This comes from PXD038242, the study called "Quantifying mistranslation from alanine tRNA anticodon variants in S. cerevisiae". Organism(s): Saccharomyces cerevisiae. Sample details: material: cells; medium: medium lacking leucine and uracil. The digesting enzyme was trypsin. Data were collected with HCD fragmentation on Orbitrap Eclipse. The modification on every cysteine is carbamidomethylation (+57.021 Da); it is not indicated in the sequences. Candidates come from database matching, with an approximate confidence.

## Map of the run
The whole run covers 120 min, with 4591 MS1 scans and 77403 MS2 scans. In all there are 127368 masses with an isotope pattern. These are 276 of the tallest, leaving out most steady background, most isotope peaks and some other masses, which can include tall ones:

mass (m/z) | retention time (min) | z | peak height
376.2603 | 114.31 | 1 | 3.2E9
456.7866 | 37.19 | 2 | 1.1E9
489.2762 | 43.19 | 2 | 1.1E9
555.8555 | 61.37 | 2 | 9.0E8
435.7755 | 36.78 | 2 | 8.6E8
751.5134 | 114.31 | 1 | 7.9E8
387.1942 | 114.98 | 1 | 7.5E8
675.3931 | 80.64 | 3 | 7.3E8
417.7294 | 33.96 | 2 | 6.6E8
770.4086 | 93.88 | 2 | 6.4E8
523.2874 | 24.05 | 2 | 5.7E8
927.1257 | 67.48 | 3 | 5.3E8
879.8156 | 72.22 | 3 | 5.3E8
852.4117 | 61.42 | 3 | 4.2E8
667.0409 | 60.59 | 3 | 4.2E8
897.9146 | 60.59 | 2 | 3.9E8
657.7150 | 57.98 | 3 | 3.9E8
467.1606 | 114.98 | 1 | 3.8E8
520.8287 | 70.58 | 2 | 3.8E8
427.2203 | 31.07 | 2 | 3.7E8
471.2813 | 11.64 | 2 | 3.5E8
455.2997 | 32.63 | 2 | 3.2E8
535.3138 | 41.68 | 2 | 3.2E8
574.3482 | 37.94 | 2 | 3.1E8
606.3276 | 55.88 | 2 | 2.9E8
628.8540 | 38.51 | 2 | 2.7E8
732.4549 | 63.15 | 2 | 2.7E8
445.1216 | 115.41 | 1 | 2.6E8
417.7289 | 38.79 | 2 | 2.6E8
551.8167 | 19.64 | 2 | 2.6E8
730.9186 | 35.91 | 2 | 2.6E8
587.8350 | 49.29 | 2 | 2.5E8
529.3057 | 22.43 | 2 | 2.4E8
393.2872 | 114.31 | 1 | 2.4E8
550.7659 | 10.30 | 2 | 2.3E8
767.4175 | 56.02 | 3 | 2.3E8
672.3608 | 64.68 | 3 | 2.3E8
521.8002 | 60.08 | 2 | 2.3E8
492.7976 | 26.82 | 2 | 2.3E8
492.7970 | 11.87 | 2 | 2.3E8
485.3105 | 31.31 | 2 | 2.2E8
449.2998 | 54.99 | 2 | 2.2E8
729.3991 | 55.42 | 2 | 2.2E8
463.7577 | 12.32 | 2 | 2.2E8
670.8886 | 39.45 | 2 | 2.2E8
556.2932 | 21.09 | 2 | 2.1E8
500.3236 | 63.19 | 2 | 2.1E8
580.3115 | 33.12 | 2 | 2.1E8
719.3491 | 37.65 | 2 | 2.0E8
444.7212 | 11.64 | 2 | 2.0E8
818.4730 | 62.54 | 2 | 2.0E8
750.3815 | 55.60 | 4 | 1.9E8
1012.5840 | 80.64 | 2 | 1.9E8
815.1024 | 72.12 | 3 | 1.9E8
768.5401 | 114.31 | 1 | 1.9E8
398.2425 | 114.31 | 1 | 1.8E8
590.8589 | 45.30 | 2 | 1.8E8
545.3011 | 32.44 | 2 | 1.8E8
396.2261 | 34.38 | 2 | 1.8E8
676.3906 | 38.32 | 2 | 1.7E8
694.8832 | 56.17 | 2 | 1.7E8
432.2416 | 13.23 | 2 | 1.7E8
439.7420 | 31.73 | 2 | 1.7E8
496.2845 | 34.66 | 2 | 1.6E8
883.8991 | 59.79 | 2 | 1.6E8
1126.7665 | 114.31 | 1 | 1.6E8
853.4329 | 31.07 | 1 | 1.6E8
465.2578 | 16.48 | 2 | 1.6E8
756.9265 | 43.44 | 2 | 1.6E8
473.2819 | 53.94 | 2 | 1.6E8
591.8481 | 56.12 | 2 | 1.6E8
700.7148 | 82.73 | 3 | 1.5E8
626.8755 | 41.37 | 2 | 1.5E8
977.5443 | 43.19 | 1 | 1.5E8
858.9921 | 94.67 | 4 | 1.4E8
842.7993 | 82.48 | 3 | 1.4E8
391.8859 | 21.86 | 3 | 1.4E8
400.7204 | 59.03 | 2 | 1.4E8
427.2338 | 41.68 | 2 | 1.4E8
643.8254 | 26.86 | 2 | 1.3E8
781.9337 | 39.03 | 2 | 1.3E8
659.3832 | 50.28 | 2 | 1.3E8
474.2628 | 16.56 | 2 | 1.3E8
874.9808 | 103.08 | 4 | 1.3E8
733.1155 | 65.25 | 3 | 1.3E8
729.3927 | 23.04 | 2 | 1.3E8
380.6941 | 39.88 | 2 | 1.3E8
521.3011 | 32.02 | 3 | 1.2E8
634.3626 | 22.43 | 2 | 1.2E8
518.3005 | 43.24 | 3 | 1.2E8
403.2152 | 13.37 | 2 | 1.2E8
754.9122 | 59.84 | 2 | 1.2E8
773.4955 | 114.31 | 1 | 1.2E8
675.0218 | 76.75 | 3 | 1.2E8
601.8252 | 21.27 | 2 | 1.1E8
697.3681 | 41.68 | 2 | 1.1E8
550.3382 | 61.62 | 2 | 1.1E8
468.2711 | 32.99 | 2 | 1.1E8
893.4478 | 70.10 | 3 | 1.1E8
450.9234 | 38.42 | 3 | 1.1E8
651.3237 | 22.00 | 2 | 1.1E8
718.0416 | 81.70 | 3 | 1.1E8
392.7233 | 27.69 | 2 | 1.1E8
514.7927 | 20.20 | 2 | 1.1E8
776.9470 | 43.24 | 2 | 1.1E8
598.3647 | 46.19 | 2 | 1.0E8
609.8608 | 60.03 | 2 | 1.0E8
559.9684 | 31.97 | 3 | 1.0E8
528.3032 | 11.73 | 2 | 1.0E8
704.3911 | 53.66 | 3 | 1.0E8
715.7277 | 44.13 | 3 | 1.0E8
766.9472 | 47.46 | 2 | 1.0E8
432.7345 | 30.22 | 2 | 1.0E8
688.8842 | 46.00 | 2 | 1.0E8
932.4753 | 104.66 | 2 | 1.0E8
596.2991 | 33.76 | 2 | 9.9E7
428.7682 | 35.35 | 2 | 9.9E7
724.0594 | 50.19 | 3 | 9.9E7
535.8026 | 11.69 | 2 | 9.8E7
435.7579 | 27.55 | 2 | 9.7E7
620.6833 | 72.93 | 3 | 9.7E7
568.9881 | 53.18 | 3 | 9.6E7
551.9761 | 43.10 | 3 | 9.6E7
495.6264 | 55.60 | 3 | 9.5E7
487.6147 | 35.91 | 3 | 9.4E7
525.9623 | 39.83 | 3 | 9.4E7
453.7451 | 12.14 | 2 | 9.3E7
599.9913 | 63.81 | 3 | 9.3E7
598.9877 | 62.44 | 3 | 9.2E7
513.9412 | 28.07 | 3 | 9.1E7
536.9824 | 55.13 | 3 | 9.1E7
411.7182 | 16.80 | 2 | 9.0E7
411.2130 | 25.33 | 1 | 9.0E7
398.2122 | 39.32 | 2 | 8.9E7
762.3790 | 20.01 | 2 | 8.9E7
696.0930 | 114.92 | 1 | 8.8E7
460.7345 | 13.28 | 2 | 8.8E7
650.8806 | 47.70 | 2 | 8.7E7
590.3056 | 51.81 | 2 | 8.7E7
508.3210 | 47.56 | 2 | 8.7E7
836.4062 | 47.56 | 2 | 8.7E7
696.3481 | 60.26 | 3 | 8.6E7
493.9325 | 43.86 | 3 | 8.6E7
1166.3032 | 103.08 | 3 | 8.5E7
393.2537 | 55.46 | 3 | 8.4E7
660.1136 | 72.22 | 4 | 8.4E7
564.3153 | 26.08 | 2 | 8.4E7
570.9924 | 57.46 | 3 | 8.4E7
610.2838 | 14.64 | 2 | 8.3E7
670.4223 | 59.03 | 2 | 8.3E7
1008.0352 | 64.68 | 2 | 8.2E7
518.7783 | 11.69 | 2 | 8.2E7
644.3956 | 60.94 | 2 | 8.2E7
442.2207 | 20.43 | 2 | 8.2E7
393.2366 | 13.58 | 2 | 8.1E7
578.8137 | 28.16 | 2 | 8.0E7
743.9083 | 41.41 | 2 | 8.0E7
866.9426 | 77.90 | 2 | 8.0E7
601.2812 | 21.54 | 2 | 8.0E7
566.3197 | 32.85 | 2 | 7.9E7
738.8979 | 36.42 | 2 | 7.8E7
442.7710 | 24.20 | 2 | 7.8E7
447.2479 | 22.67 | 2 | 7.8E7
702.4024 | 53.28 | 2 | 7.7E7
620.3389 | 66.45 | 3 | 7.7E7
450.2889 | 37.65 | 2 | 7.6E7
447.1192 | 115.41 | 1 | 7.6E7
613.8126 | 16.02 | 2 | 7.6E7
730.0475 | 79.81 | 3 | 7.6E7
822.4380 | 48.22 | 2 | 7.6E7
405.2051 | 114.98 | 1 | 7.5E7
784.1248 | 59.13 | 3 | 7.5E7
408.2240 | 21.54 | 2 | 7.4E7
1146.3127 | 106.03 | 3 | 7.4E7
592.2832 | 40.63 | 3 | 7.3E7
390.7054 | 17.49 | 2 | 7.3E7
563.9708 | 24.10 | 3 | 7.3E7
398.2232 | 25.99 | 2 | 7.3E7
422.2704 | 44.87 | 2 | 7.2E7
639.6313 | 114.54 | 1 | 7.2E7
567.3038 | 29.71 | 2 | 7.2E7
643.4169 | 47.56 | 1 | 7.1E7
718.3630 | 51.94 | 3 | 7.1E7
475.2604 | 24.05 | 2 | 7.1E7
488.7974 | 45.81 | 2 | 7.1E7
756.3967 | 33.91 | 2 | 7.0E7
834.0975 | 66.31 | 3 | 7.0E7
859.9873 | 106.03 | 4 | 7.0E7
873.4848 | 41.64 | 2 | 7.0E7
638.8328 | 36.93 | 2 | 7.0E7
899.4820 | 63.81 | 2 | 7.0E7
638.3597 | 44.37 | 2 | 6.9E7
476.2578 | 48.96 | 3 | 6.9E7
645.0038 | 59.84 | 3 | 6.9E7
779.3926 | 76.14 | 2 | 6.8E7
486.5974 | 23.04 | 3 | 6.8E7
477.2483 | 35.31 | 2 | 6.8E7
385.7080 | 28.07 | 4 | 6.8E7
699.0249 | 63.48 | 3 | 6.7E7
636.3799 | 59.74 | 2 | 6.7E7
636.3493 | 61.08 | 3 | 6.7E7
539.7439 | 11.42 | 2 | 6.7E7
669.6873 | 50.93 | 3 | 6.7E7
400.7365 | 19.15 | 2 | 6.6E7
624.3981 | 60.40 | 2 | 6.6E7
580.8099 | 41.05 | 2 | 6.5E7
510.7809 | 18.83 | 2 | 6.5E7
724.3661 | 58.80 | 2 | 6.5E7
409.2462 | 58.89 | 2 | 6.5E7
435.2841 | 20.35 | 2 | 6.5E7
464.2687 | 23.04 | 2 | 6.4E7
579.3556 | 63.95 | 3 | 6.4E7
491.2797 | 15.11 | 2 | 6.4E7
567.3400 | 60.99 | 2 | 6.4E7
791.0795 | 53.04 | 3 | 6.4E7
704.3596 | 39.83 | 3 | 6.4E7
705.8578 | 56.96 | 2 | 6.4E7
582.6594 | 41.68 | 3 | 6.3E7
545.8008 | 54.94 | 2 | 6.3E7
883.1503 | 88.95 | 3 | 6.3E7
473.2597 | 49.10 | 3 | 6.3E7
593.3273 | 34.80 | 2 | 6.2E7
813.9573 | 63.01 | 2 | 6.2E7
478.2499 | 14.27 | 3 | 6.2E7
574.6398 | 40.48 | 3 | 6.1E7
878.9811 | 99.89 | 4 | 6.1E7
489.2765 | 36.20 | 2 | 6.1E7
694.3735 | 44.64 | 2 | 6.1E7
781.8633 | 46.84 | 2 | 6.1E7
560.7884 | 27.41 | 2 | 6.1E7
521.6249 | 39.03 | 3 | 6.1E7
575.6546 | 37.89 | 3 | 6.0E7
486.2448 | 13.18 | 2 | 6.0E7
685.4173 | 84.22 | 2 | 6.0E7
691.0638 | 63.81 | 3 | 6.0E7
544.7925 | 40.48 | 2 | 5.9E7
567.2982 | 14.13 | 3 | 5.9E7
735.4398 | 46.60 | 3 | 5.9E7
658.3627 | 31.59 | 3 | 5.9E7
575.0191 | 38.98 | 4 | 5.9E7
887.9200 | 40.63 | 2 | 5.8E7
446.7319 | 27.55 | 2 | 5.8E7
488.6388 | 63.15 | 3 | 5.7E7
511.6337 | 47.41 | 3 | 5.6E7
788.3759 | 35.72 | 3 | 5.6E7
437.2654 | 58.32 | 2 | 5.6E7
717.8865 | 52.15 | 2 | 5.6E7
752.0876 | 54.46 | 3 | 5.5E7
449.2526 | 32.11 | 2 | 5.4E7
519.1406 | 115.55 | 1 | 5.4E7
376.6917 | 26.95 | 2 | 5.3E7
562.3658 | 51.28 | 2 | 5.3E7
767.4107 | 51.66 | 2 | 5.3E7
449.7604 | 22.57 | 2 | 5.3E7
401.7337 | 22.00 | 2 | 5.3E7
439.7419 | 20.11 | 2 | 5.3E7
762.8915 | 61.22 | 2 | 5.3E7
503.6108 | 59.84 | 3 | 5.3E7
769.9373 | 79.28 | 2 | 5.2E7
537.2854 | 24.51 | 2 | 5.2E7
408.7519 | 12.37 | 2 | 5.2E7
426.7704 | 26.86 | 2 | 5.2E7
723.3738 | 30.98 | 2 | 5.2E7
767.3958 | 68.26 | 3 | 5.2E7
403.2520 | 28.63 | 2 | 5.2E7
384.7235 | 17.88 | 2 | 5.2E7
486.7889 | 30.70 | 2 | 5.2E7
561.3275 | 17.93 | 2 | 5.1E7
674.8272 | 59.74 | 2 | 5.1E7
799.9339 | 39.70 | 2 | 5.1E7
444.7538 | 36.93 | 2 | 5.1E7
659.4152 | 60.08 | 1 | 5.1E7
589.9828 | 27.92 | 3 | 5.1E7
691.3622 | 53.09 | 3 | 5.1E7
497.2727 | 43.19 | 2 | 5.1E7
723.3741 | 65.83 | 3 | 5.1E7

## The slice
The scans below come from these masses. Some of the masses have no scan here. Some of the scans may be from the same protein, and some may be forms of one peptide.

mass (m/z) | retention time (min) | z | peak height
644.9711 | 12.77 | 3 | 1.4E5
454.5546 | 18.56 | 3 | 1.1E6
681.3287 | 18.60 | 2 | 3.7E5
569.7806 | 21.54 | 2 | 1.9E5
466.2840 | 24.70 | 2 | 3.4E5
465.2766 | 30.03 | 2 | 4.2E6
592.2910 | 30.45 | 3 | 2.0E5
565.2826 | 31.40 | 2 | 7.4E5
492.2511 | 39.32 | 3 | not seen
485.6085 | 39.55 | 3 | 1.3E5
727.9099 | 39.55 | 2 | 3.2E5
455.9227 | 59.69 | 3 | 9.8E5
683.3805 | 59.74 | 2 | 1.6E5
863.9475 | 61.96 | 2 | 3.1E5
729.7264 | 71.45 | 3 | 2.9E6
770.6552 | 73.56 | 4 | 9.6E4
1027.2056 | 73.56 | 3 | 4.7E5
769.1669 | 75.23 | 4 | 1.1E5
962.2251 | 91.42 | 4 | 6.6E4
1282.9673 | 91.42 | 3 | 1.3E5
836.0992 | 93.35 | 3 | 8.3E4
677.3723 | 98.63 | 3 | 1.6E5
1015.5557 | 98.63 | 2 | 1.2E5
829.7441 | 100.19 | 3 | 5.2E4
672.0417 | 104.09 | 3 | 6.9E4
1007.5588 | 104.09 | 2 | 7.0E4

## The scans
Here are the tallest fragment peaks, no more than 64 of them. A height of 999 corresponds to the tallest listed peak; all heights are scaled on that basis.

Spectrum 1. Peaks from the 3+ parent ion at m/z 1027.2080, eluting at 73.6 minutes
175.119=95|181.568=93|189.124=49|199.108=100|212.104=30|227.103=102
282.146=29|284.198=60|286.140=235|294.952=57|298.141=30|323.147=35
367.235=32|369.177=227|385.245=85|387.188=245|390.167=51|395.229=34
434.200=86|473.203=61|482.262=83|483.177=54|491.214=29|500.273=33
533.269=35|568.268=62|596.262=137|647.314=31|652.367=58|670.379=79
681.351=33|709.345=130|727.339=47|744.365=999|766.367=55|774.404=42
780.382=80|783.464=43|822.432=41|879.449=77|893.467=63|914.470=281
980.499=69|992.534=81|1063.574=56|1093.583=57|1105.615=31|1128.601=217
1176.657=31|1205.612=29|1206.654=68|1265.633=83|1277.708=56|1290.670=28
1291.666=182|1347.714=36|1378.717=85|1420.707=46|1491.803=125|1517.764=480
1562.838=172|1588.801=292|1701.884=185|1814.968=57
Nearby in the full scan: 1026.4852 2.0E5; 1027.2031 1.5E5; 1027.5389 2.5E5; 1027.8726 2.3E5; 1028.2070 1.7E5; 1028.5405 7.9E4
Fragment matches: {"y1": 175.12, "y4": 434.20, "y5": 533.27, "y6": 647.31, "y7": 744.37, "y8": 914.47, "y10": 1128.60, "y11": 1291.67, "y12": 1420.71, "y13": 1517.76, "y14": 1588.80, "y15": 1701.88, "y16": 1814.97, "y21++": 1205.61, "y22++": 1290.67, "b2": 286.14, "b3": 387.19, "b4": 500.27, "b5": 670.38, "b6": 783.46, "b10": 1265.63, "b11": 1378.72, "b12": 1491.80, "b13": 1562.84, "y7-NH3": 727.34, "b3-H2O": 369.18, "b4-H2O": 482.26, "b5-H2O": 652.37, "b11-NH3++": 681.35, "internal-PE-CO": 199.11, "internal-PN": 212.10, "internal-PE": 227.10, "internal-LK[+42.0106]": 284.20, "internal-APE": 298.14, "internal-ANH": 323.15, "internal-K[+42.0106]TL-H2O": 367.24, "internal-K[+42.0106]TL": 385.25, "internal-PEY": 390.17, "internal-CANH": 483.18, "internal-PEYT": 491.21, "internal-PEYTLK[+42.0106]": 774.40}
Leading candidate: DK[+42.0106]TLK[+42.0106]ICANHIIAPEYTLK[+42.0106]PNVGSDR
How sure: strong
Other contenders: none

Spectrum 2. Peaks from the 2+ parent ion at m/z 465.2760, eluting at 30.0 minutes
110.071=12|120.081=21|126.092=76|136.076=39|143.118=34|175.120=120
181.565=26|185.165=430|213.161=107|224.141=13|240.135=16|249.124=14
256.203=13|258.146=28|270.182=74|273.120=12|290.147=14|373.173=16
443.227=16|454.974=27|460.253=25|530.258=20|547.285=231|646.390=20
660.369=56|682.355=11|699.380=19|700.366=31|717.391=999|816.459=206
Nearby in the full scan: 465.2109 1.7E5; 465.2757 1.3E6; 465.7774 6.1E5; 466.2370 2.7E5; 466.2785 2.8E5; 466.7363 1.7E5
Fragment matches: {"y1": 175.12, "y2": 290.15, "y3": 460.25, "y4": 547.29, "y5": 660.37, "y6": 717.39, "y7": 816.46, "b2": 213.16, "b3": 270.18, "y2-NH3": 273.12, "y3-NH3": 443.23, "y4-NH3": 530.26, "y6-H2O": 699.38, "y6-NH3": 700.37, "a2": 185.17, "internal-SK[+42.0106]-H2O": 240.14, "internal-SK[+42.0106]": 258.15, "internal-SK[+42.0106]D": 373.17, "K(ac)-NH3 immonium": 126.09, "K(ac) immonium": 143.12}
Leading candidate: IVGISK[+42.0106]DR
How sure: very strong
Other contenders: none

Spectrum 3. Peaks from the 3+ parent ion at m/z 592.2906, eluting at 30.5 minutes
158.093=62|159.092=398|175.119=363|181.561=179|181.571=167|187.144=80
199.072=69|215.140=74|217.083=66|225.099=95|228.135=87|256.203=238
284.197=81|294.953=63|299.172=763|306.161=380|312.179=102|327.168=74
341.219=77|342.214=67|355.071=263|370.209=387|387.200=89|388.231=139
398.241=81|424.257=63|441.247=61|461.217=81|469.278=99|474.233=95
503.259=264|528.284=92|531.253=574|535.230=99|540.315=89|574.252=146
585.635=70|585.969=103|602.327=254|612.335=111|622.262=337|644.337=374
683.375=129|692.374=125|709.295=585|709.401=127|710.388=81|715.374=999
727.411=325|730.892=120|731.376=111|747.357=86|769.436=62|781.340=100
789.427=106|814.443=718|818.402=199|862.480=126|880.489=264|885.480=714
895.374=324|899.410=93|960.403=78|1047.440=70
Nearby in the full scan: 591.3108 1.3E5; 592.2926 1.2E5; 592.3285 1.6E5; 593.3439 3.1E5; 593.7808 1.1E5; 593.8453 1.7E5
Fragment matches: {"y1": 175.12, "y2": 306.16, "y4": 535.23, "y5": 622.26, "y6": 709.30, "y7": 895.37, "b2": 284.20, "b6": 710.39, "b7": 880.49, "y1-NH3": 158.09, "b6-H2O": 692.37, "b7-H2O": 862.48, "a2": 256.20, "internal-K[+42.0106]WSS": 531.25, "W immonium": 159.09}
Leading candidate: K[+42.0106]ISHTTK[+42.0106]WSSNDMR
How sure: strong
Other contenders: none

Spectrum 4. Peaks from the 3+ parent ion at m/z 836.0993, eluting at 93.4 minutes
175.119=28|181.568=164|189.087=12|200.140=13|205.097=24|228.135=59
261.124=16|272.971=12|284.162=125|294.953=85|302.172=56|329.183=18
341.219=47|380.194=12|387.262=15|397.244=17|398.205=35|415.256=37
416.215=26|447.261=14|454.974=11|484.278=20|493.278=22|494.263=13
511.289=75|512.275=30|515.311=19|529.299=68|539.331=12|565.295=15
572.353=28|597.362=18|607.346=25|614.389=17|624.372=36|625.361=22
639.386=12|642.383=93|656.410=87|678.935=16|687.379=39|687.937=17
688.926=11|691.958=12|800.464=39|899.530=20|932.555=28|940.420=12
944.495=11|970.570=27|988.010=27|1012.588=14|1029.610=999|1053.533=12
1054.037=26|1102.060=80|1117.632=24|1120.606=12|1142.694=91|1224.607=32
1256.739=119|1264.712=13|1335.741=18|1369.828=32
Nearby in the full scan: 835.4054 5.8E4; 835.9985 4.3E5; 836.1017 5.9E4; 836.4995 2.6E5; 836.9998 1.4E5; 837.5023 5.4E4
Fragment matches: {"y1": 175.12, "y4": 572.35, "y5": 687.38, "y6": 800.46, "y7": 899.53, "y8": 970.57, "y9": 1117.63, "y10": 1264.71, "y11": 1335.74, "y18++": 988.01, "y19++": 1053.53, "y20++": 1102.06, "b2": 205.10, "y19++ M+1": 1054.04}
Leading candidate: FGVPMGYGGPHAAFFAVIDK[+42.0106]LNR
How sure: strong
Other contenders: none

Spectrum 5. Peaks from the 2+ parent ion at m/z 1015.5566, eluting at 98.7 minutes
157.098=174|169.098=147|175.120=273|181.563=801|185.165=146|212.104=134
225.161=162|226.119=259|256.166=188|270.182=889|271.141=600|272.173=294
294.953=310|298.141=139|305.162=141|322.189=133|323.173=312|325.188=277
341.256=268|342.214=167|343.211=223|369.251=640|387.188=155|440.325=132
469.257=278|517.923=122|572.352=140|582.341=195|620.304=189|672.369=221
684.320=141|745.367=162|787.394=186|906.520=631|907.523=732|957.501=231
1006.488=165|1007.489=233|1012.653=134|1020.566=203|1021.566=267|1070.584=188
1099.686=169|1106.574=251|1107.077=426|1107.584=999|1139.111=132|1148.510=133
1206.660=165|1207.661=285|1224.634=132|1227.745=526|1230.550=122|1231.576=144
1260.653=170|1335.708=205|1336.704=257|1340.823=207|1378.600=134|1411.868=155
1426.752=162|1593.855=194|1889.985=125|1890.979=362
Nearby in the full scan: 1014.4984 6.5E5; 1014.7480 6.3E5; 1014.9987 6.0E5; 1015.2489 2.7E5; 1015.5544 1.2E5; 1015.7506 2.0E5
Fragment matches: {"y1": 175.12, "y6": 572.35, "y10": 1012.65, "y11": 1099.69, "y13": 1227.75, "y14": 1340.82, "y15": 1411.87}
Leading candidate: DGGLEM[+15.9949]ALGASTLLLGAGVIR
How sure: strong
Other contenders: none

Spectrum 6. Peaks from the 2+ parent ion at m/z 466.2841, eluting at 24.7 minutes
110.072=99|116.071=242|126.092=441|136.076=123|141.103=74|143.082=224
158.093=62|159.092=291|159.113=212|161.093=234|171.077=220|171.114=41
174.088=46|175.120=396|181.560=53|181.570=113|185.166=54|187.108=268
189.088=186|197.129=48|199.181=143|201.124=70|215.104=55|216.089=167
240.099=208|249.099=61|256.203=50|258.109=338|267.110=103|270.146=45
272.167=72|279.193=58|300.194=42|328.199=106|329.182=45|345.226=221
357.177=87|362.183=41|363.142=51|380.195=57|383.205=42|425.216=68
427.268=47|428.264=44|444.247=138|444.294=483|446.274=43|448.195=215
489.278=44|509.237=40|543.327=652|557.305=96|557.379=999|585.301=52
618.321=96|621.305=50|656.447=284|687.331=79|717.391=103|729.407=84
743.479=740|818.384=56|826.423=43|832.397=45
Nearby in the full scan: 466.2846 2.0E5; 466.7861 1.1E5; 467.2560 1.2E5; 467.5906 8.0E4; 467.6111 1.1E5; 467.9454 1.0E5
Fragment matches: {"y1": 175.12, "y2": 345.23, "y3": 444.29, "y4": 557.38, "y4++": 279.19, "y5": 656.45, "y6": 743.48, "b2": 189.09, "y1-NH3": 158.09, "y2-NH3": 328.20, "y3-NH3": 427.27, "b2-H2O": 171.08, "b3-H2O": 258.11, "b4-H2O": 357.18, "a2": 161.09, "internal-SV-CO": 159.11, "internal-SV": 187.11, "internal-SVI": 300.19, "K(ac)-NH3 immonium": 126.09}
Leading candidate: STSVIVK[+42.0106]R
How sure: very strong
Other contenders: none

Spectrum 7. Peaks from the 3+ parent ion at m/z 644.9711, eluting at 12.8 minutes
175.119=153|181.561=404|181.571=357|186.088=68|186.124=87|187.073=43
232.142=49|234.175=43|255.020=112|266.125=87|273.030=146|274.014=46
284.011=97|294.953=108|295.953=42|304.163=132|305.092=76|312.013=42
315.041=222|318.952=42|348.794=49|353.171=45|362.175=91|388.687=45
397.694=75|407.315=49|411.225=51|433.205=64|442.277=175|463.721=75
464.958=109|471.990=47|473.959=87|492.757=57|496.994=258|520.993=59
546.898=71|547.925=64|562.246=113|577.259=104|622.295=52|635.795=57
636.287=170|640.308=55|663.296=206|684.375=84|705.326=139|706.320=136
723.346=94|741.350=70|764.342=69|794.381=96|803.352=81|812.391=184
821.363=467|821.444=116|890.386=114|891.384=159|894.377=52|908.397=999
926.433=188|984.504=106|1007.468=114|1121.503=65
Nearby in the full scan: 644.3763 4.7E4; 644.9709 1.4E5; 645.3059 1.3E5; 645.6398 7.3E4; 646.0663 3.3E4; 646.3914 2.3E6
Fragment matches: {"y1": 175.12, "y2": 304.16, "y3": 433.21, "y4": 562.25, "y5": 663.30, "y6": 764.34, "y7": 821.36, "y8": 908.40, "y9": 1007.47, "y10": 1121.50, "b2": 266.13, "b6": 640.31, "b7": 741.35, "b8": 812.39, "b9": 926.43, "b9++": 463.72, "y7-H2O": 803.35, "y8-H2O": 890.39, "b6-H2O": 622.30, "b7-H2O": 723.35, "b7-H2O++": 362.18, "b8-H2O": 794.38, "b8-H2O++": 397.69, "internal-AN": 186.09}
Leading candidate: QHTATTTANVSGTTEEER
How sure: very strong
Other contenders: none
Apparently also in the isolation window: CGSYHNQPLGR [z=2] - y2 232.14, b3 305.09, y4 442.28, y6 684.38, y7 821.44, y8 984.50

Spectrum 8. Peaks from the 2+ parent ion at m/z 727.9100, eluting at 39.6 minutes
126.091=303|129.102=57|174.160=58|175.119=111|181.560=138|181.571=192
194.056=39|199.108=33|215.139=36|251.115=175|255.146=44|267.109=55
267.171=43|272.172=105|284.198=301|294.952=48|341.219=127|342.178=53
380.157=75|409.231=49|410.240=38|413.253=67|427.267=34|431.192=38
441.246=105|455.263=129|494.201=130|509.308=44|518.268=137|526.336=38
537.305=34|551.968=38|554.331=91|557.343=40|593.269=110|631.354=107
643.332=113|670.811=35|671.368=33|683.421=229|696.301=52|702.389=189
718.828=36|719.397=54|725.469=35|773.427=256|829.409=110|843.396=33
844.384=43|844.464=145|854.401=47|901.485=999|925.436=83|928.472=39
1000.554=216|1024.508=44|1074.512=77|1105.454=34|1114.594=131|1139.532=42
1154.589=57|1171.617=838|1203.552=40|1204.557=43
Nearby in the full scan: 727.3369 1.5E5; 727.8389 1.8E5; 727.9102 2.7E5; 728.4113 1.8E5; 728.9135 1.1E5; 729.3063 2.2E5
Fragment matches: {"y1": 175.12, "y5": 518.27, "y6": 631.35, "y7": 702.39, "y8": 773.43, "y9": 844.46, "y10": 901.49, "y11": 1000.55, "y12": 1114.59, "y13": 1171.62, "y14++": 671.37, "b2": 284.20, "b3": 341.22, "b4": 455.26, "b5": 554.33, "y13-NH3": 1154.59, "b2-NH3": 267.17, "b5-NH3": 537.31, "a4": 427.27, "a5": 526.34, "precursor-NH3++": 719.40, "internal-K[+42.0106]GN": 342.18, "internal-K[+42.0106]GNV": 441.25, "K(ac)-NH3 immonium": 126.09}
Leading candidate: LK[+42.0106]GNVGAAALGNATR
How sure: very strong
Other contenders: none

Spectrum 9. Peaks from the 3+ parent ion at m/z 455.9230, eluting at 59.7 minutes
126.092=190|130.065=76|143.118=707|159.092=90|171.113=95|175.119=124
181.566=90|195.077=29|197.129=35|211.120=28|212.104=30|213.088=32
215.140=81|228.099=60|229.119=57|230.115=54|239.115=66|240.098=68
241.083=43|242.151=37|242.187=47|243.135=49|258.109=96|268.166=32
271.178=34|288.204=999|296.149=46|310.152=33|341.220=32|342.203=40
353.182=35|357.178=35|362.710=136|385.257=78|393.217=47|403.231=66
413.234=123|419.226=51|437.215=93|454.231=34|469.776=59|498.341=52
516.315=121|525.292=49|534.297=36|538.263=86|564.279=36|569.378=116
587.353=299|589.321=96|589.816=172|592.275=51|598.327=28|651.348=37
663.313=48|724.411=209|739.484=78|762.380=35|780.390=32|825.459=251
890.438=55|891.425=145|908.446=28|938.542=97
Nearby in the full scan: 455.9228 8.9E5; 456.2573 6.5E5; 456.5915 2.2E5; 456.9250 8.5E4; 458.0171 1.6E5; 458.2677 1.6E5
Fragment matches: {"y1": 175.12, "y2": 288.20, "y3": 403.23, "y4": 516.32, "y5": 587.35, "y6": 724.41, "y6++": 362.71, "y7": 825.46, "y7++": 413.23, "y8": 938.54, "y8++": 469.78, "y9++": 534.30, "y10++": 598.33, "b2": 171.11, "y9-H2O++": 525.29, "y10-H2O++": 589.32, "y10-NH3++": 589.82, "b7-NH3": 762.38, "a2": 143.12, "a3": 271.18, "internal-IT-H2O": 197.13, "internal-TH-CO": 211.12, "internal-IT": 215.14, "internal-LD": 229.12, "internal-QE-CO": 230.12, "internal-TH": 239.12, "internal-QE-H2O": 240.10, "internal-LQ": 242.15, "internal-EI": 243.14, "internal-QE": 258.11, "internal-THA": 310.15, "internal-LDI": 342.20, "internal-HALD": 437.22}
Leading candidate: GLQEITHALDIR
How sure: very strong
Other contenders: none

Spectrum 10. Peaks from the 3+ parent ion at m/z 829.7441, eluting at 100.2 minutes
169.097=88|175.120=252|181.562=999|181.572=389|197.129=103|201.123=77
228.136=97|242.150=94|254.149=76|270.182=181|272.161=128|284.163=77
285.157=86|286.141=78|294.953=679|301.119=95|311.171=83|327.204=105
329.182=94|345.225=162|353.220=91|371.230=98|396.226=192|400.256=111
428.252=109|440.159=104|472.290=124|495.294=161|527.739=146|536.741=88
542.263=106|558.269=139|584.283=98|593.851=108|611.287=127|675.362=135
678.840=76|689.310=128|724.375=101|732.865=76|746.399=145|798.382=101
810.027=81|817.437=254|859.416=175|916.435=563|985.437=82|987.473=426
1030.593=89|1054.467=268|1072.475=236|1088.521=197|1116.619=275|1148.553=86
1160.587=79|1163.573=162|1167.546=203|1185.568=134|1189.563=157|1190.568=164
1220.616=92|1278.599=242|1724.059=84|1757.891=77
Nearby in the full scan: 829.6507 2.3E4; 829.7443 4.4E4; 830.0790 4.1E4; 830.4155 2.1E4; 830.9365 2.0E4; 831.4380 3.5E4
Fragment matches: {"y1": 175.12, "y4": 558.27, "y5": 689.31, "y7": 859.42, "y8": 916.44, "y9": 987.47, "y10": 1088.52, "y11": 1189.56, "b3": 440.16, "b8": 985.44, "b9": 1072.48, "b9++": 536.74, "b10": 1185.57, "b9-H2O": 1054.47, "b9-H2O++": 527.74, "b10-H2O": 1167.55, "b10-H2O++": 584.28, "internal-GGL": 228.14, "y11 M+1": 1190.57}
Leading candidate: [+42.0106]-MEHPAYTLSLLTTAGGLMGYYR
How sure: very strong
Other contenders: none

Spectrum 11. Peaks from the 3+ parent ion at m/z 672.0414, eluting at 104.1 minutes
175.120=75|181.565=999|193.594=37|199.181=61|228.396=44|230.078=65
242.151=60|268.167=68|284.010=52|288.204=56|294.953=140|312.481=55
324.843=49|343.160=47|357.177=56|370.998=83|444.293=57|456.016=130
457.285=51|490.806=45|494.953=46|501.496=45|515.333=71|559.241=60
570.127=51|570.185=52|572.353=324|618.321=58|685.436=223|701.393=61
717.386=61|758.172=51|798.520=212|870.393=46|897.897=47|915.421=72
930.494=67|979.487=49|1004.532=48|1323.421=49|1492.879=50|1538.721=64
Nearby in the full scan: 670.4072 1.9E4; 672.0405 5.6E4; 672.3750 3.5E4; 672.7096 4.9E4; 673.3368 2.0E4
Fragment matches: {"y1": 175.12, "y2": 288.20, "y4": 444.29, "y5": 515.33, "y6": 572.35, "y7": 685.44, "y8": 798.52, "b3": 230.08, "b4": 343.16, "b10": 915.42, "internal-ALG": 242.15, "internal-GGLE": 357.18}
Leading candidate: DGGLEMALGASTLLLGAGVIR
How sure: very strong
Other contenders: none

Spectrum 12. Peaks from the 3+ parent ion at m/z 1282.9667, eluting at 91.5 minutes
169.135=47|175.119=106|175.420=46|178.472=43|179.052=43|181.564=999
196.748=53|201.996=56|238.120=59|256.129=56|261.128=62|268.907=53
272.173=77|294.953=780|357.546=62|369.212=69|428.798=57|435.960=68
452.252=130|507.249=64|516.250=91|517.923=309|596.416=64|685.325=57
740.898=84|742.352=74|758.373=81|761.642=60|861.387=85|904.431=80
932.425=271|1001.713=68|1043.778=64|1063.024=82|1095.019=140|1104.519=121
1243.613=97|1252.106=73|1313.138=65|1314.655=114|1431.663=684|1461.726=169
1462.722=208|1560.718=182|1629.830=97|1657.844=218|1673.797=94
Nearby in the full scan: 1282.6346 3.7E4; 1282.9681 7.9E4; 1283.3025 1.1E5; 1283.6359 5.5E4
Fragment matches: {"y1": 175.12, "y9": 1104.52, "y12": 1431.66, "y13": 1560.72, "y14": 1673.80, "y19++": 1095.02, "b7": 861.39, "b8": 932.43, "b11": 1243.61, "b12": 1314.66, "b13": 1461.73, "b15": 1657.84, "y19-CH4SO++": 1063.02, "a8": 904.43, "internal-PGT-H2O": 238.12, "internal-PGT": 256.13, "internal-PGTL": 369.21, "internal-PVPGT": 452.25, "internal-PGTLM[+15.9949]": 516.25, "b13 M+1": 1462.72}
Leading candidate: LQDYGFHAPTLAFPVPGTLM[+15.9949]IEPTESENLEELDR as its M+1 isotope
How sure: strong
Other contenders: LQDYGFHAPTLAFPVP[+15.9949]GTLMIEPTESENLEELDR as its M+1 isotope, very weak

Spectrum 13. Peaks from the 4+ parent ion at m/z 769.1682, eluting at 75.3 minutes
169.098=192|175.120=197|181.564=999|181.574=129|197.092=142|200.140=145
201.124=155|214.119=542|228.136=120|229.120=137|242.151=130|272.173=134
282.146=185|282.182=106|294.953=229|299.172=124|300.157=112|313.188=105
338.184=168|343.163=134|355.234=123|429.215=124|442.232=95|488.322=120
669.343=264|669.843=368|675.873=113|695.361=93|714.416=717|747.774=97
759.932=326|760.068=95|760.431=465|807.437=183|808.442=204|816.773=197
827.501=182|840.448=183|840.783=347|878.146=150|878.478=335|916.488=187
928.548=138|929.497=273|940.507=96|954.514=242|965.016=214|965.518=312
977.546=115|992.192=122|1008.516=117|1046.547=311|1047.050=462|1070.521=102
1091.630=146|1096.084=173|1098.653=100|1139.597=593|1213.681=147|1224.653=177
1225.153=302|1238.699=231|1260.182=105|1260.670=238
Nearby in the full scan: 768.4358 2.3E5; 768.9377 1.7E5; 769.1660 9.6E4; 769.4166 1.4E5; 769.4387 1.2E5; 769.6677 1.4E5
Fragment matches: {"y1": 175.12, "y4": 488.32, "y6": 714.42, "y7": 827.50, "y8": 928.55, "y9": 1098.65, "y10": 1213.68, "y11++": 675.87, "y15++": 929.50, "y16++": 965.02, "y17++": 1046.55, "y18++": 1096.08, "y19++": 1139.60, "y19+++": 760.07, "y20++": 1224.65, "y20+++": 816.77, "y21+++": 840.45, "y22+++": 878.15, "y23+++": 916.49, "y25+++": 992.19, "b2": 214.12, "b4": 442.23, "b2-NH3": 197.09, "internal-NL-CO": 200.14, "internal-LD-CO": 201.12, "internal-NL": 228.14, "internal-LD": 229.12, "internal-AK[+42.0106]": 242.15, "internal-DLA": 300.16, "internal-NLD": 343.16, "internal-LAK[+42.0106]": 355.23, "y21+++ M+1": 840.78, "y22+++ M+1": 878.48, "y16++ M+1": 965.52, "y17++ M+1": 1047.05, "y20++ M+1": 1225.15}
Leading candidate: VNLDLAK[+42.0106]SVYAHQIEHDK[+42.0106]TIPETIVR
How sure: strong
Other contenders: none

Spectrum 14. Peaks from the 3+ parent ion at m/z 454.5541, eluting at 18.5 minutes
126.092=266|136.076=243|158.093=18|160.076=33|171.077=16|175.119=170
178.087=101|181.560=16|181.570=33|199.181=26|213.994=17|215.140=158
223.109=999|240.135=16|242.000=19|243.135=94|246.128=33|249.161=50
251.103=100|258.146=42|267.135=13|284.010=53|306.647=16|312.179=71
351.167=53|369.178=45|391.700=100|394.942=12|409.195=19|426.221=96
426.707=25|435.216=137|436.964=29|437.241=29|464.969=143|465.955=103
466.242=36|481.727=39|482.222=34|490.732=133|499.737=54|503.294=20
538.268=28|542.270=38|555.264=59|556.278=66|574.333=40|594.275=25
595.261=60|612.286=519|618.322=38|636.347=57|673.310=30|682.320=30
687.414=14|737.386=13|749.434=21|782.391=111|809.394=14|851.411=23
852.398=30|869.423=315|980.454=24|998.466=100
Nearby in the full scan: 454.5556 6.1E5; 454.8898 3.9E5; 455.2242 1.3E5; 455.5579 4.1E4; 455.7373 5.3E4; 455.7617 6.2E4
Fragment matches: {"y1": 175.12, "y2": 312.18, "y3": 426.22, "y4": 555.26, "y5": 612.29, "y5++": 306.65, "y6": 782.39, "y6++": 391.70, "y7": 869.42, "y7++": 435.22, "y8": 998.47, "y8++": 499.74, "y9++": 556.28, "b2": 251.10, "b10++": 594.28, "y1-NH3": 158.09, "y3-NH3": 409.20, "y5-NH3": 595.26, "y7-H2O": 851.41, "y7-NH3": 852.40, "y8-H2O": 980.45, "y8-H2O++": 490.73, "a2": 223.11, "internal-LE-CO": 215.14, "internal-SK[+42.0106]-H2O": 240.14, "internal-LE": 243.14, "internal-SK[+42.0106]": 258.15, "K(ac)-NH3 immonium": 126.09, "Y immonium": 136.08}
Leading candidate: SYLESK[+42.0106]GENHR
How sure: very strong
Other contenders: none

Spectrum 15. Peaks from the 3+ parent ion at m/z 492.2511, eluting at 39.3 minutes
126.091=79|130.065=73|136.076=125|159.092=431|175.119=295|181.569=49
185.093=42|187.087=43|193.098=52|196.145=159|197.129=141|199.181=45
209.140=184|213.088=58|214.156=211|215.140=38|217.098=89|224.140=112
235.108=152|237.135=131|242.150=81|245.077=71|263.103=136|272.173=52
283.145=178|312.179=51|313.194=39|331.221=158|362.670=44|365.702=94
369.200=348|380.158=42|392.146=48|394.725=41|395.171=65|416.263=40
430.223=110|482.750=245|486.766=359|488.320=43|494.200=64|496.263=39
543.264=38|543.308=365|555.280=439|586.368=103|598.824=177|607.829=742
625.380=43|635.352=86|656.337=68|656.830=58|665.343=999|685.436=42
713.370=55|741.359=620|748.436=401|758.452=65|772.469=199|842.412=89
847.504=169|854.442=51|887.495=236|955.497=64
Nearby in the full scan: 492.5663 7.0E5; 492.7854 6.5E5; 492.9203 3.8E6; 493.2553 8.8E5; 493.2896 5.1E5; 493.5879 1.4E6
Fragment matches: {"y1": 175.12, "y4": 488.32, "y5": 625.38, "y5++": 313.19, "y6++": 394.73, "Y immonium": 136.08}
Leading candidate: ESNNELYHVITR
How sure: strong
Other contenders: none

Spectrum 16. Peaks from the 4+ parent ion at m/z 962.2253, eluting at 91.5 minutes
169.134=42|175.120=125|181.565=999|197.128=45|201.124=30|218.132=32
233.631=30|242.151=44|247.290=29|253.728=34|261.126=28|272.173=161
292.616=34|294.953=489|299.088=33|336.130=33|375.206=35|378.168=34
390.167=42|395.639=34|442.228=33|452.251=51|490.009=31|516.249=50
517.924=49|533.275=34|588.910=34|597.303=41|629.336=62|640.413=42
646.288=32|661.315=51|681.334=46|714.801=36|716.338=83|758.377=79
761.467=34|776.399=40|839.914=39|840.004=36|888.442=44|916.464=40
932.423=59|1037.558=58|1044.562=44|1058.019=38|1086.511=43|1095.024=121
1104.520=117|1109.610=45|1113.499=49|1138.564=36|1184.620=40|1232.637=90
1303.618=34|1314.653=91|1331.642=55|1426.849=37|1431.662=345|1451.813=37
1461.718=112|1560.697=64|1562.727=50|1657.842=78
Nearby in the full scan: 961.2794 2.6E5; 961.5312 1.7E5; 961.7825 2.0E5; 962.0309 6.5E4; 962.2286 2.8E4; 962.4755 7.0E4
Fragment matches: {"y1": 175.12, "y5": 661.32, "y7": 888.44, "y9": 1104.52, "y12": 1431.66, "y12++": 716.34, "y13": 1560.70, "y19++": 1095.02, "b2": 242.15, "b8": 932.42, "b12": 1314.65, "b13": 1461.72, "b15": 1657.84, "y9-H2O": 1086.51, "b10-NH3": 1113.50, "internal-M[+15.9949]IE": 390.17, "internal-PVPGT": 452.25, "internal-PGTLM[+15.9949]": 516.25, "internal-PGTLM[+15.9949]I": 629.34}
Leading candidate: LQDYGFHAPTLAFPVPGTLM[+15.9949]IEPTESENLEELDR
How sure: strong
Other contenders: none

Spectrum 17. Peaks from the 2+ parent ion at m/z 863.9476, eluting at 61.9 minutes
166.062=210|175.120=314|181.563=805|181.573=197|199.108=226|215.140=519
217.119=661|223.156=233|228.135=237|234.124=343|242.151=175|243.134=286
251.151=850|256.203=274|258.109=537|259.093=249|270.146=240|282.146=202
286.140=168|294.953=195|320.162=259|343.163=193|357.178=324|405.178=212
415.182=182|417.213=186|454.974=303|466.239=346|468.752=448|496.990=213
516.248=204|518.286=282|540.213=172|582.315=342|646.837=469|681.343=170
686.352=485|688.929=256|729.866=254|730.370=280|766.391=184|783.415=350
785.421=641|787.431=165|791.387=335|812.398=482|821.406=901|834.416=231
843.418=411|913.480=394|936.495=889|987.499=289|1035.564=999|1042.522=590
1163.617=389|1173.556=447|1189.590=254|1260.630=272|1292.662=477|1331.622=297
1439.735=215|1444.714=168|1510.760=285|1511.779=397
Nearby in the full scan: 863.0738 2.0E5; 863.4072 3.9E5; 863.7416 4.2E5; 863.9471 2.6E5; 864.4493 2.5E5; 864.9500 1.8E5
Fragment matches: {"y2": 217.12, "y7": 791.39, "b2": 251.15, "b7": 766.39, "b8": 936.50, "b8++": 468.75, "b9": 1035.56, "b9++": 518.29, "b10": 1163.62, "b10++": 582.32, "b11": 1292.66, "b11++": 646.84, "b12": 1439.74, "b13": 1510.76, "y2-H2O": 199.11, "y3-H2O": 270.15, "y4-H2O": 417.21, "y12-H2O++": 681.34, "y13-H2O++": 729.87, "a2": 223.16, "internal-PPS": 282.15, "internal-FAT": 320.16, "internal-VQE": 357.18, "internal-QEF": 405.18, "internal-PPSYA": 516.25, "internal-PPSYAK[+42.0106]": 686.35, "y13-H2O++ M+1": 730.37}
Leading candidate: LHPPSYAK[+42.0106]VQEFATP
How sure: very strong
Other contenders: none

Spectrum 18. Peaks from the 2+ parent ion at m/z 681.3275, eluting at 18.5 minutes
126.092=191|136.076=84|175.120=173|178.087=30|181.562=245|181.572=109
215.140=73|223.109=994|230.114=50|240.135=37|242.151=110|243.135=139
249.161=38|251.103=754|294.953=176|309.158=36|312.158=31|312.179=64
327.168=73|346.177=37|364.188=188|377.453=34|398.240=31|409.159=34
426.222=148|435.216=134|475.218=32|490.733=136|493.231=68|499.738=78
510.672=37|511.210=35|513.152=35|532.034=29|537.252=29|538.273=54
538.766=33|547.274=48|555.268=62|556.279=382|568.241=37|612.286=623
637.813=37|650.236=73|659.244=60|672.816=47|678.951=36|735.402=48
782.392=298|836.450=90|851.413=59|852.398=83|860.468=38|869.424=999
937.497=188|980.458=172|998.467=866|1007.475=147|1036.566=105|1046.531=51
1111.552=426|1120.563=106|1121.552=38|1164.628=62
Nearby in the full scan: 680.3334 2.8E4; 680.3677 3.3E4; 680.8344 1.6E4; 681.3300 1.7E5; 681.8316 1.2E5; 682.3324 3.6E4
The same neutral mass as scan 14, at another charge and at about the same time. Recurring here: scan 14's y4, y5, y6, y7, y7++, y8, y8++ and y9++.
Fragment matches: {"y1": 175.12, "y2": 312.18, "y3": 426.22, "y4": 555.27, "y5": 612.29, "y6": 782.39, "y7": 869.42, "y7++": 435.22, "y8": 998.47, "y8++": 499.74, "y9": 1111.55, "y9++": 556.28, "y10++": 637.81, "b2": 251.10, "b3": 364.19, "b4": 493.23, "y4-H2O": 537.25, "y7-H2O": 851.41, "y7-NH3": 852.40, "y8-H2O": 980.46, "y8-H2O++": 490.73, "y9-H2O++": 547.27, "b3-H2O": 346.18, "b4-H2O": 475.22, "a2": 223.11, "precursor-NH3++": 672.82, "internal-LE-CO": 215.14, "internal-LE": 243.14, "K(ac)-NH3 immonium": 126.09, "Y immonium": 136.08}
Leading candidate: SYLESK[+42.0106]GENHR
How sure: very strong
Other contenders: none

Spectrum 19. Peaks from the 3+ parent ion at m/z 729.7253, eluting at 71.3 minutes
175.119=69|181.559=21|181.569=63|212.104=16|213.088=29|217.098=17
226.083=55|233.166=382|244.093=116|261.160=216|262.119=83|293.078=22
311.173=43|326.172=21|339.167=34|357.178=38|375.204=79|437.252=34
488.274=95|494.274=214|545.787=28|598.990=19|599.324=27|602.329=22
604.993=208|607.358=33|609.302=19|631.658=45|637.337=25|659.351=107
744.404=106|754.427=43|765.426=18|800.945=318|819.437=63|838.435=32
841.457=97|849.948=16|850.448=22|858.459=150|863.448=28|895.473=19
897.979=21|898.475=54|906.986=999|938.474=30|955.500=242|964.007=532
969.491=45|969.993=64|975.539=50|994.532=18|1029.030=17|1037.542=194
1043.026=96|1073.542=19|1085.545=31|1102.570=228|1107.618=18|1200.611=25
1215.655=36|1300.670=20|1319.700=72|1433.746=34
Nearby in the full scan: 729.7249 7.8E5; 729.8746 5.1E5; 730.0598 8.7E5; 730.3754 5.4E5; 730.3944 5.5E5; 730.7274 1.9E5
Fragment matches: {"y1": 175.12, "y4": 494.27, "y5": 609.30, "y7": 819.44, "y8": 975.54, "y8++": 488.27, "y9++": 545.79, "y10++": 602.33, "y11++": 659.35, "y12++": 744.40, "y13++": 800.95, "y14++": 858.46, "y15++": 906.99, "y15+++": 604.99, "y16++": 964.01, "y17++": 1037.54, "b2": 261.16, "b3": 375.20, "b15++": 897.98, "y9-NH3": 1073.54, "y11-NH3": 1300.67, "y14-NH3++": 849.95, "y15-NH3++": 898.48, "y16-NH3++": 955.50, "y17-NH3++": 1029.03, "a2": 233.17, "internal-NP": 212.10, "internal-PD": 213.09, "internal-FN": 262.12, "internal-PDL": 326.17, "y14-NH3++ M+1": 850.45}
Leading candidate: IFNPDLK[+42.0106]NIDRPLDTFAR
How sure: very strong
Other contenders: none

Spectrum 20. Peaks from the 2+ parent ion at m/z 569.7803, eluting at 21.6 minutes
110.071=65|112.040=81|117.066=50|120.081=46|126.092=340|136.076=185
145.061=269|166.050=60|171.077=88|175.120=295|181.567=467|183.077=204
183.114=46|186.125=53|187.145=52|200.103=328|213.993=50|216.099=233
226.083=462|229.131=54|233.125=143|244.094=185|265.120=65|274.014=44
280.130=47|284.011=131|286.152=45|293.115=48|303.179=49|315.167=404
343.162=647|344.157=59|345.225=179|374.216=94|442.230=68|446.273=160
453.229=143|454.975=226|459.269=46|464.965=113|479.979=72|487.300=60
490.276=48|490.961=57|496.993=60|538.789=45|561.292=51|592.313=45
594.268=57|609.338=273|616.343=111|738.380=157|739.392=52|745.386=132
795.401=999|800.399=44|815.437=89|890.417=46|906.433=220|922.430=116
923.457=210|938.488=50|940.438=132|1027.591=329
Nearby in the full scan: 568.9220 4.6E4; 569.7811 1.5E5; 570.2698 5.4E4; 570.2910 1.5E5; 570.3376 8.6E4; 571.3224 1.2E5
Fragment matches: {"y1": 175.12, "y3": 345.23, "y4": 446.27, "y5": 609.34, "y6": 738.38, "y7": 795.40, "y8": 923.46, "b2": 145.06, "b3": 216.10, "b4": 344.16, "y5-NH3": 592.31, "y8-NH3": 906.43, "y8-H2O++": 453.23, "a2": 117.07, "Y immonium": 136.08}
Leading candidate: SGAQGEYTGLR
How sure: very strong
Other contenders: none

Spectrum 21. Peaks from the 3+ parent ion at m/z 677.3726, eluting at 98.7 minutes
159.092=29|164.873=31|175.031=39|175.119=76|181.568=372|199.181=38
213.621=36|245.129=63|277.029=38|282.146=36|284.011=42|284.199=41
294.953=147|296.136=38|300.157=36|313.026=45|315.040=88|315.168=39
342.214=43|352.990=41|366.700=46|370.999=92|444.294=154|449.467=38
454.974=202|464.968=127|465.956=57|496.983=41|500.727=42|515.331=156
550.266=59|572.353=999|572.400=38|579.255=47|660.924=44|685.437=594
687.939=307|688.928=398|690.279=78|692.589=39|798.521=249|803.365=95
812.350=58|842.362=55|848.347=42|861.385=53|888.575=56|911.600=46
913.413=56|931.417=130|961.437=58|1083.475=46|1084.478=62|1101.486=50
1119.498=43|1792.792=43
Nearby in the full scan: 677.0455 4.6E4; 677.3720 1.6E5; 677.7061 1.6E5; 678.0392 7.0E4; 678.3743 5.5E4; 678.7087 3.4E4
Against scan 11, the neutral mass is about 15.99 Da heavier. Shared peaks include scan 11's y1, y4, y5, y6, y7 and y8. Moved by the same mass: scan 11's b10 to 931.42.
Fragment matches: {"y1": 175.12, "y4": 444.29, "y5": 515.33, "y6": 572.35, "y7": 685.44, "y8": 798.52, "y9": 911.60, "b7": 690.28, "b8": 803.37, "b10": 931.42, "b12": 1119.50, "b10-H2O": 913.41, "b12-H2O": 1101.49, "internal-GLE-H2O": 282.15, "internal-LLG": 284.20, "internal-GLE": 300.16}
Leading candidate: DGGLEM[+15.9949]ALGASTLLLGAGVIR
How sure: very strong
Other contenders: none

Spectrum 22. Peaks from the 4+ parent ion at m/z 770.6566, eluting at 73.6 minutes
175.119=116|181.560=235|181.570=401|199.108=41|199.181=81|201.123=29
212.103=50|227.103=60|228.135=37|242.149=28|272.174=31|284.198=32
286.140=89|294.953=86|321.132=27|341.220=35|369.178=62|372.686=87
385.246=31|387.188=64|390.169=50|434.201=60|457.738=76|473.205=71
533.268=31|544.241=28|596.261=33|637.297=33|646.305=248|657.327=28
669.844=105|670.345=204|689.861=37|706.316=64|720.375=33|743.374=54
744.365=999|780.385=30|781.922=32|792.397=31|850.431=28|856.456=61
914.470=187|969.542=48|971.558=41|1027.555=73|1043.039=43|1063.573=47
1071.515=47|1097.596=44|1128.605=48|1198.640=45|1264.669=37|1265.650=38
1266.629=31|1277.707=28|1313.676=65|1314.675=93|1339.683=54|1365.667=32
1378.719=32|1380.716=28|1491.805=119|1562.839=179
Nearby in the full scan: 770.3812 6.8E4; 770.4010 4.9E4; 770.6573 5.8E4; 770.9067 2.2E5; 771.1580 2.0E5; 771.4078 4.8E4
The same neutral mass as scan 1, in a different charge state and at about the same time. Shared peaks include scan 1's b12, b13, y1, y4, y5, y7, y8 and y10.
Fragment matches: {"y1": 175.12, "y4": 434.20, "y5": 533.27, "y7": 744.37, "y7++": 372.69, "y8": 914.47, "y8++": 457.74, "y9": 1027.56, "y10": 1128.61, "b2": 286.14, "b3": 387.19, "b11": 1378.72, "b11++": 689.86, "b12": 1491.81, "b13": 1562.84, "b13++": 781.92, "b3-H2O": 369.18, "internal-PE-CO": 199.11, "internal-PN": 212.10, "internal-PE": 227.10, "internal-LK[+42.0106]": 284.20, "internal-K[+42.0106]TL": 385.25, "internal-PEY": 390.17}
Leading candidate: DK[+42.0106]TLK[+42.0106]ICANHIIAPEYTLK[+42.0106]PNVGSDR
How sure: strong
Other contenders: none

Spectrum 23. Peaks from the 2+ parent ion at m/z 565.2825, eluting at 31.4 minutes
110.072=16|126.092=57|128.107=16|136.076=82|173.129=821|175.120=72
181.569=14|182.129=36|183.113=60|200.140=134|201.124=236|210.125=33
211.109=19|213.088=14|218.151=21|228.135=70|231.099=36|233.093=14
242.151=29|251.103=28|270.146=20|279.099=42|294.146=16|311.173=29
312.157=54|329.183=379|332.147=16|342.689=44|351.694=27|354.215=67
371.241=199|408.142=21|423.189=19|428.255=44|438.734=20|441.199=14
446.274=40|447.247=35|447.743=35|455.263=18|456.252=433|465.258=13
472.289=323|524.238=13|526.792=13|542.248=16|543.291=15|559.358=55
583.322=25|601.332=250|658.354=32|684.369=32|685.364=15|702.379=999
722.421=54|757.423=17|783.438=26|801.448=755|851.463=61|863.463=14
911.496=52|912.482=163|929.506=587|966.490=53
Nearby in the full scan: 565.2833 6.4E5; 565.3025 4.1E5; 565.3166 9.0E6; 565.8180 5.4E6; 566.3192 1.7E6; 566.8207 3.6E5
Fragment matches: {"y1": 175.12, "y3": 446.27, "y4": 559.36, "y5": 722.42, "y6": 851.46, "y7": 966.49, "b2": 279.10, "b3": 408.14, "a2": 251.10, "K(ac)-NH3 immonium": 126.09, "Y immonium": 136.08}
Leading candidate: YDEYLK[+42.0106]TR
How sure: strong
Other contenders: none
Apparently also in the isolation window: SIQVTETPVR [z=2] - b2 201.12, b3 329.18, y3 371.24, b4 428.26, y4 472.29, y5 601.33, y6 702.38, y7 801.45, y8 929.51

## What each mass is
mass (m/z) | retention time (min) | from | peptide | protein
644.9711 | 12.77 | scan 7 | QHTATTTANVSGTTEEER | MPE1
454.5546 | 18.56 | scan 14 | SYLESK[+42.0106]GENHR | GCV2
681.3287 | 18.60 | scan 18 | SYLESK[+42.0106]GENHR | GCV2
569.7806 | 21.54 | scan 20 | SGAQGEYTGLR | GCV2
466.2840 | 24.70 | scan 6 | STSVIVK[+42.0106]R | MPE1
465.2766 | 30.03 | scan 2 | IVGISK[+42.0106]DR | GCV2
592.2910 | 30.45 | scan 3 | K[+42.0106]ISHTTK[+42.0106]WSSNDMR | YAP1802
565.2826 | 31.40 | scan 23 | YDEYLK[+42.0106]TR | YAP1802
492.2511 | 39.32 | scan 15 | ESNNELYHVITR | NEO1
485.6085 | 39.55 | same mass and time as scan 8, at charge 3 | LK[+42.0106]GNVGAAALGNATR | MPE1
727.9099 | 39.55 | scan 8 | LK[+42.0106]GNVGAAALGNATR | MPE1
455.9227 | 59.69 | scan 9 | GLQEITHALDIR | YAP1802
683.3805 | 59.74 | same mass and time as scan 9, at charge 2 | GLQEITHALDIR | YAP1802
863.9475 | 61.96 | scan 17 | LHPPSYAK[+42.0106]VQEFATP | NEO1
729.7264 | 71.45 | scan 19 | IFNPDLK[+42.0106]NIDRPLDTFAR | GCV2
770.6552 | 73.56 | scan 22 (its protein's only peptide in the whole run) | DK[+42.0106]TLK[+42.0106]ICANHIIAPEYTLK[+42.0106]PNVGSDR | YRB1 (rests on one peptide)
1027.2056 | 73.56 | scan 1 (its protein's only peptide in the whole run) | DK[+42.0106]TLK[+42.0106]ICANHIIAPEYTLK[+42.0106]PNVGSDR | YRB1 (rests on one peptide)
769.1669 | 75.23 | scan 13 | VNLDLAK[+42.0106]SVYAHQIEHDK[+42.0106]TIPETIVR | NEO1
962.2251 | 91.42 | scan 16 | LQDYGFHAPTLAFPVPGTLM[+15.9949]IEPTESENLEELDR | GCV2
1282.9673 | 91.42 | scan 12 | LQDYGFHAPTLAFPVPGTLM[+15.9949]IEPTESENLEELDR as its M+1 isotope (site uncertain) | GCV2
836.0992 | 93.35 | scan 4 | FGVPMGYGGPHAAFFAVIDK[+42.0106]LNR | GCV2
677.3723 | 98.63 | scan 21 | DGGLEM[+15.9949]ALGASTLLLGAGVIR | YJR085C
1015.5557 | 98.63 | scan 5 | DGGLEM[+15.9949]ALGASTLLLGAGVIR | YJR085C
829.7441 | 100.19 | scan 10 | [+42.0106]-MEHPAYTLSLLTTAGGLMGYYR | YJR085C
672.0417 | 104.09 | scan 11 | DGGLEMALGASTLLLGAGVIR | YJR085C
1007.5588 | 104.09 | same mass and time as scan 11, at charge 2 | DGGLEMALGASTLLLGAGVIR | YJR085C

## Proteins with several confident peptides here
- Scans 2, 4, 12, 14, 16, 18, 19 and 20: 6 peptides of Glycine dehydrogenase (decarboxylating), mitochondrial (GCV2, P49095). These scans cover residues 52-69, 338-360, 366-373, 636-646, 650-660 and 907-940 of its 1034 residues.
- Scans 3, 9 and 23: 3 peptides of Clathrin coat assembly protein AP180B (YAP1802, P53309). These scans cover residues 37-48, 91-104 and 109-116 of its 568 residues.
- Scans 5, 10, 11 and 21: 2 peptides of TMEM14 protein homolog YJR085C (YJR085C, P47131). These scans cover residues 1-22 and 51-71 of its 105 residues.
- Scans 6, 7 and 8: 3 peptides of Protein MPE1 (MPE1, P35728). These scans cover residues 69-76, 89-103 and 116-133 of its 441 residues.
- Scans 13, 15 and 17: 3 peptides of Phospholipid-transporting ATPase NEO1 (NEO1, P40527). These scans cover residues 250-261, 461-486 and 1137-1151 of its 1151 residues.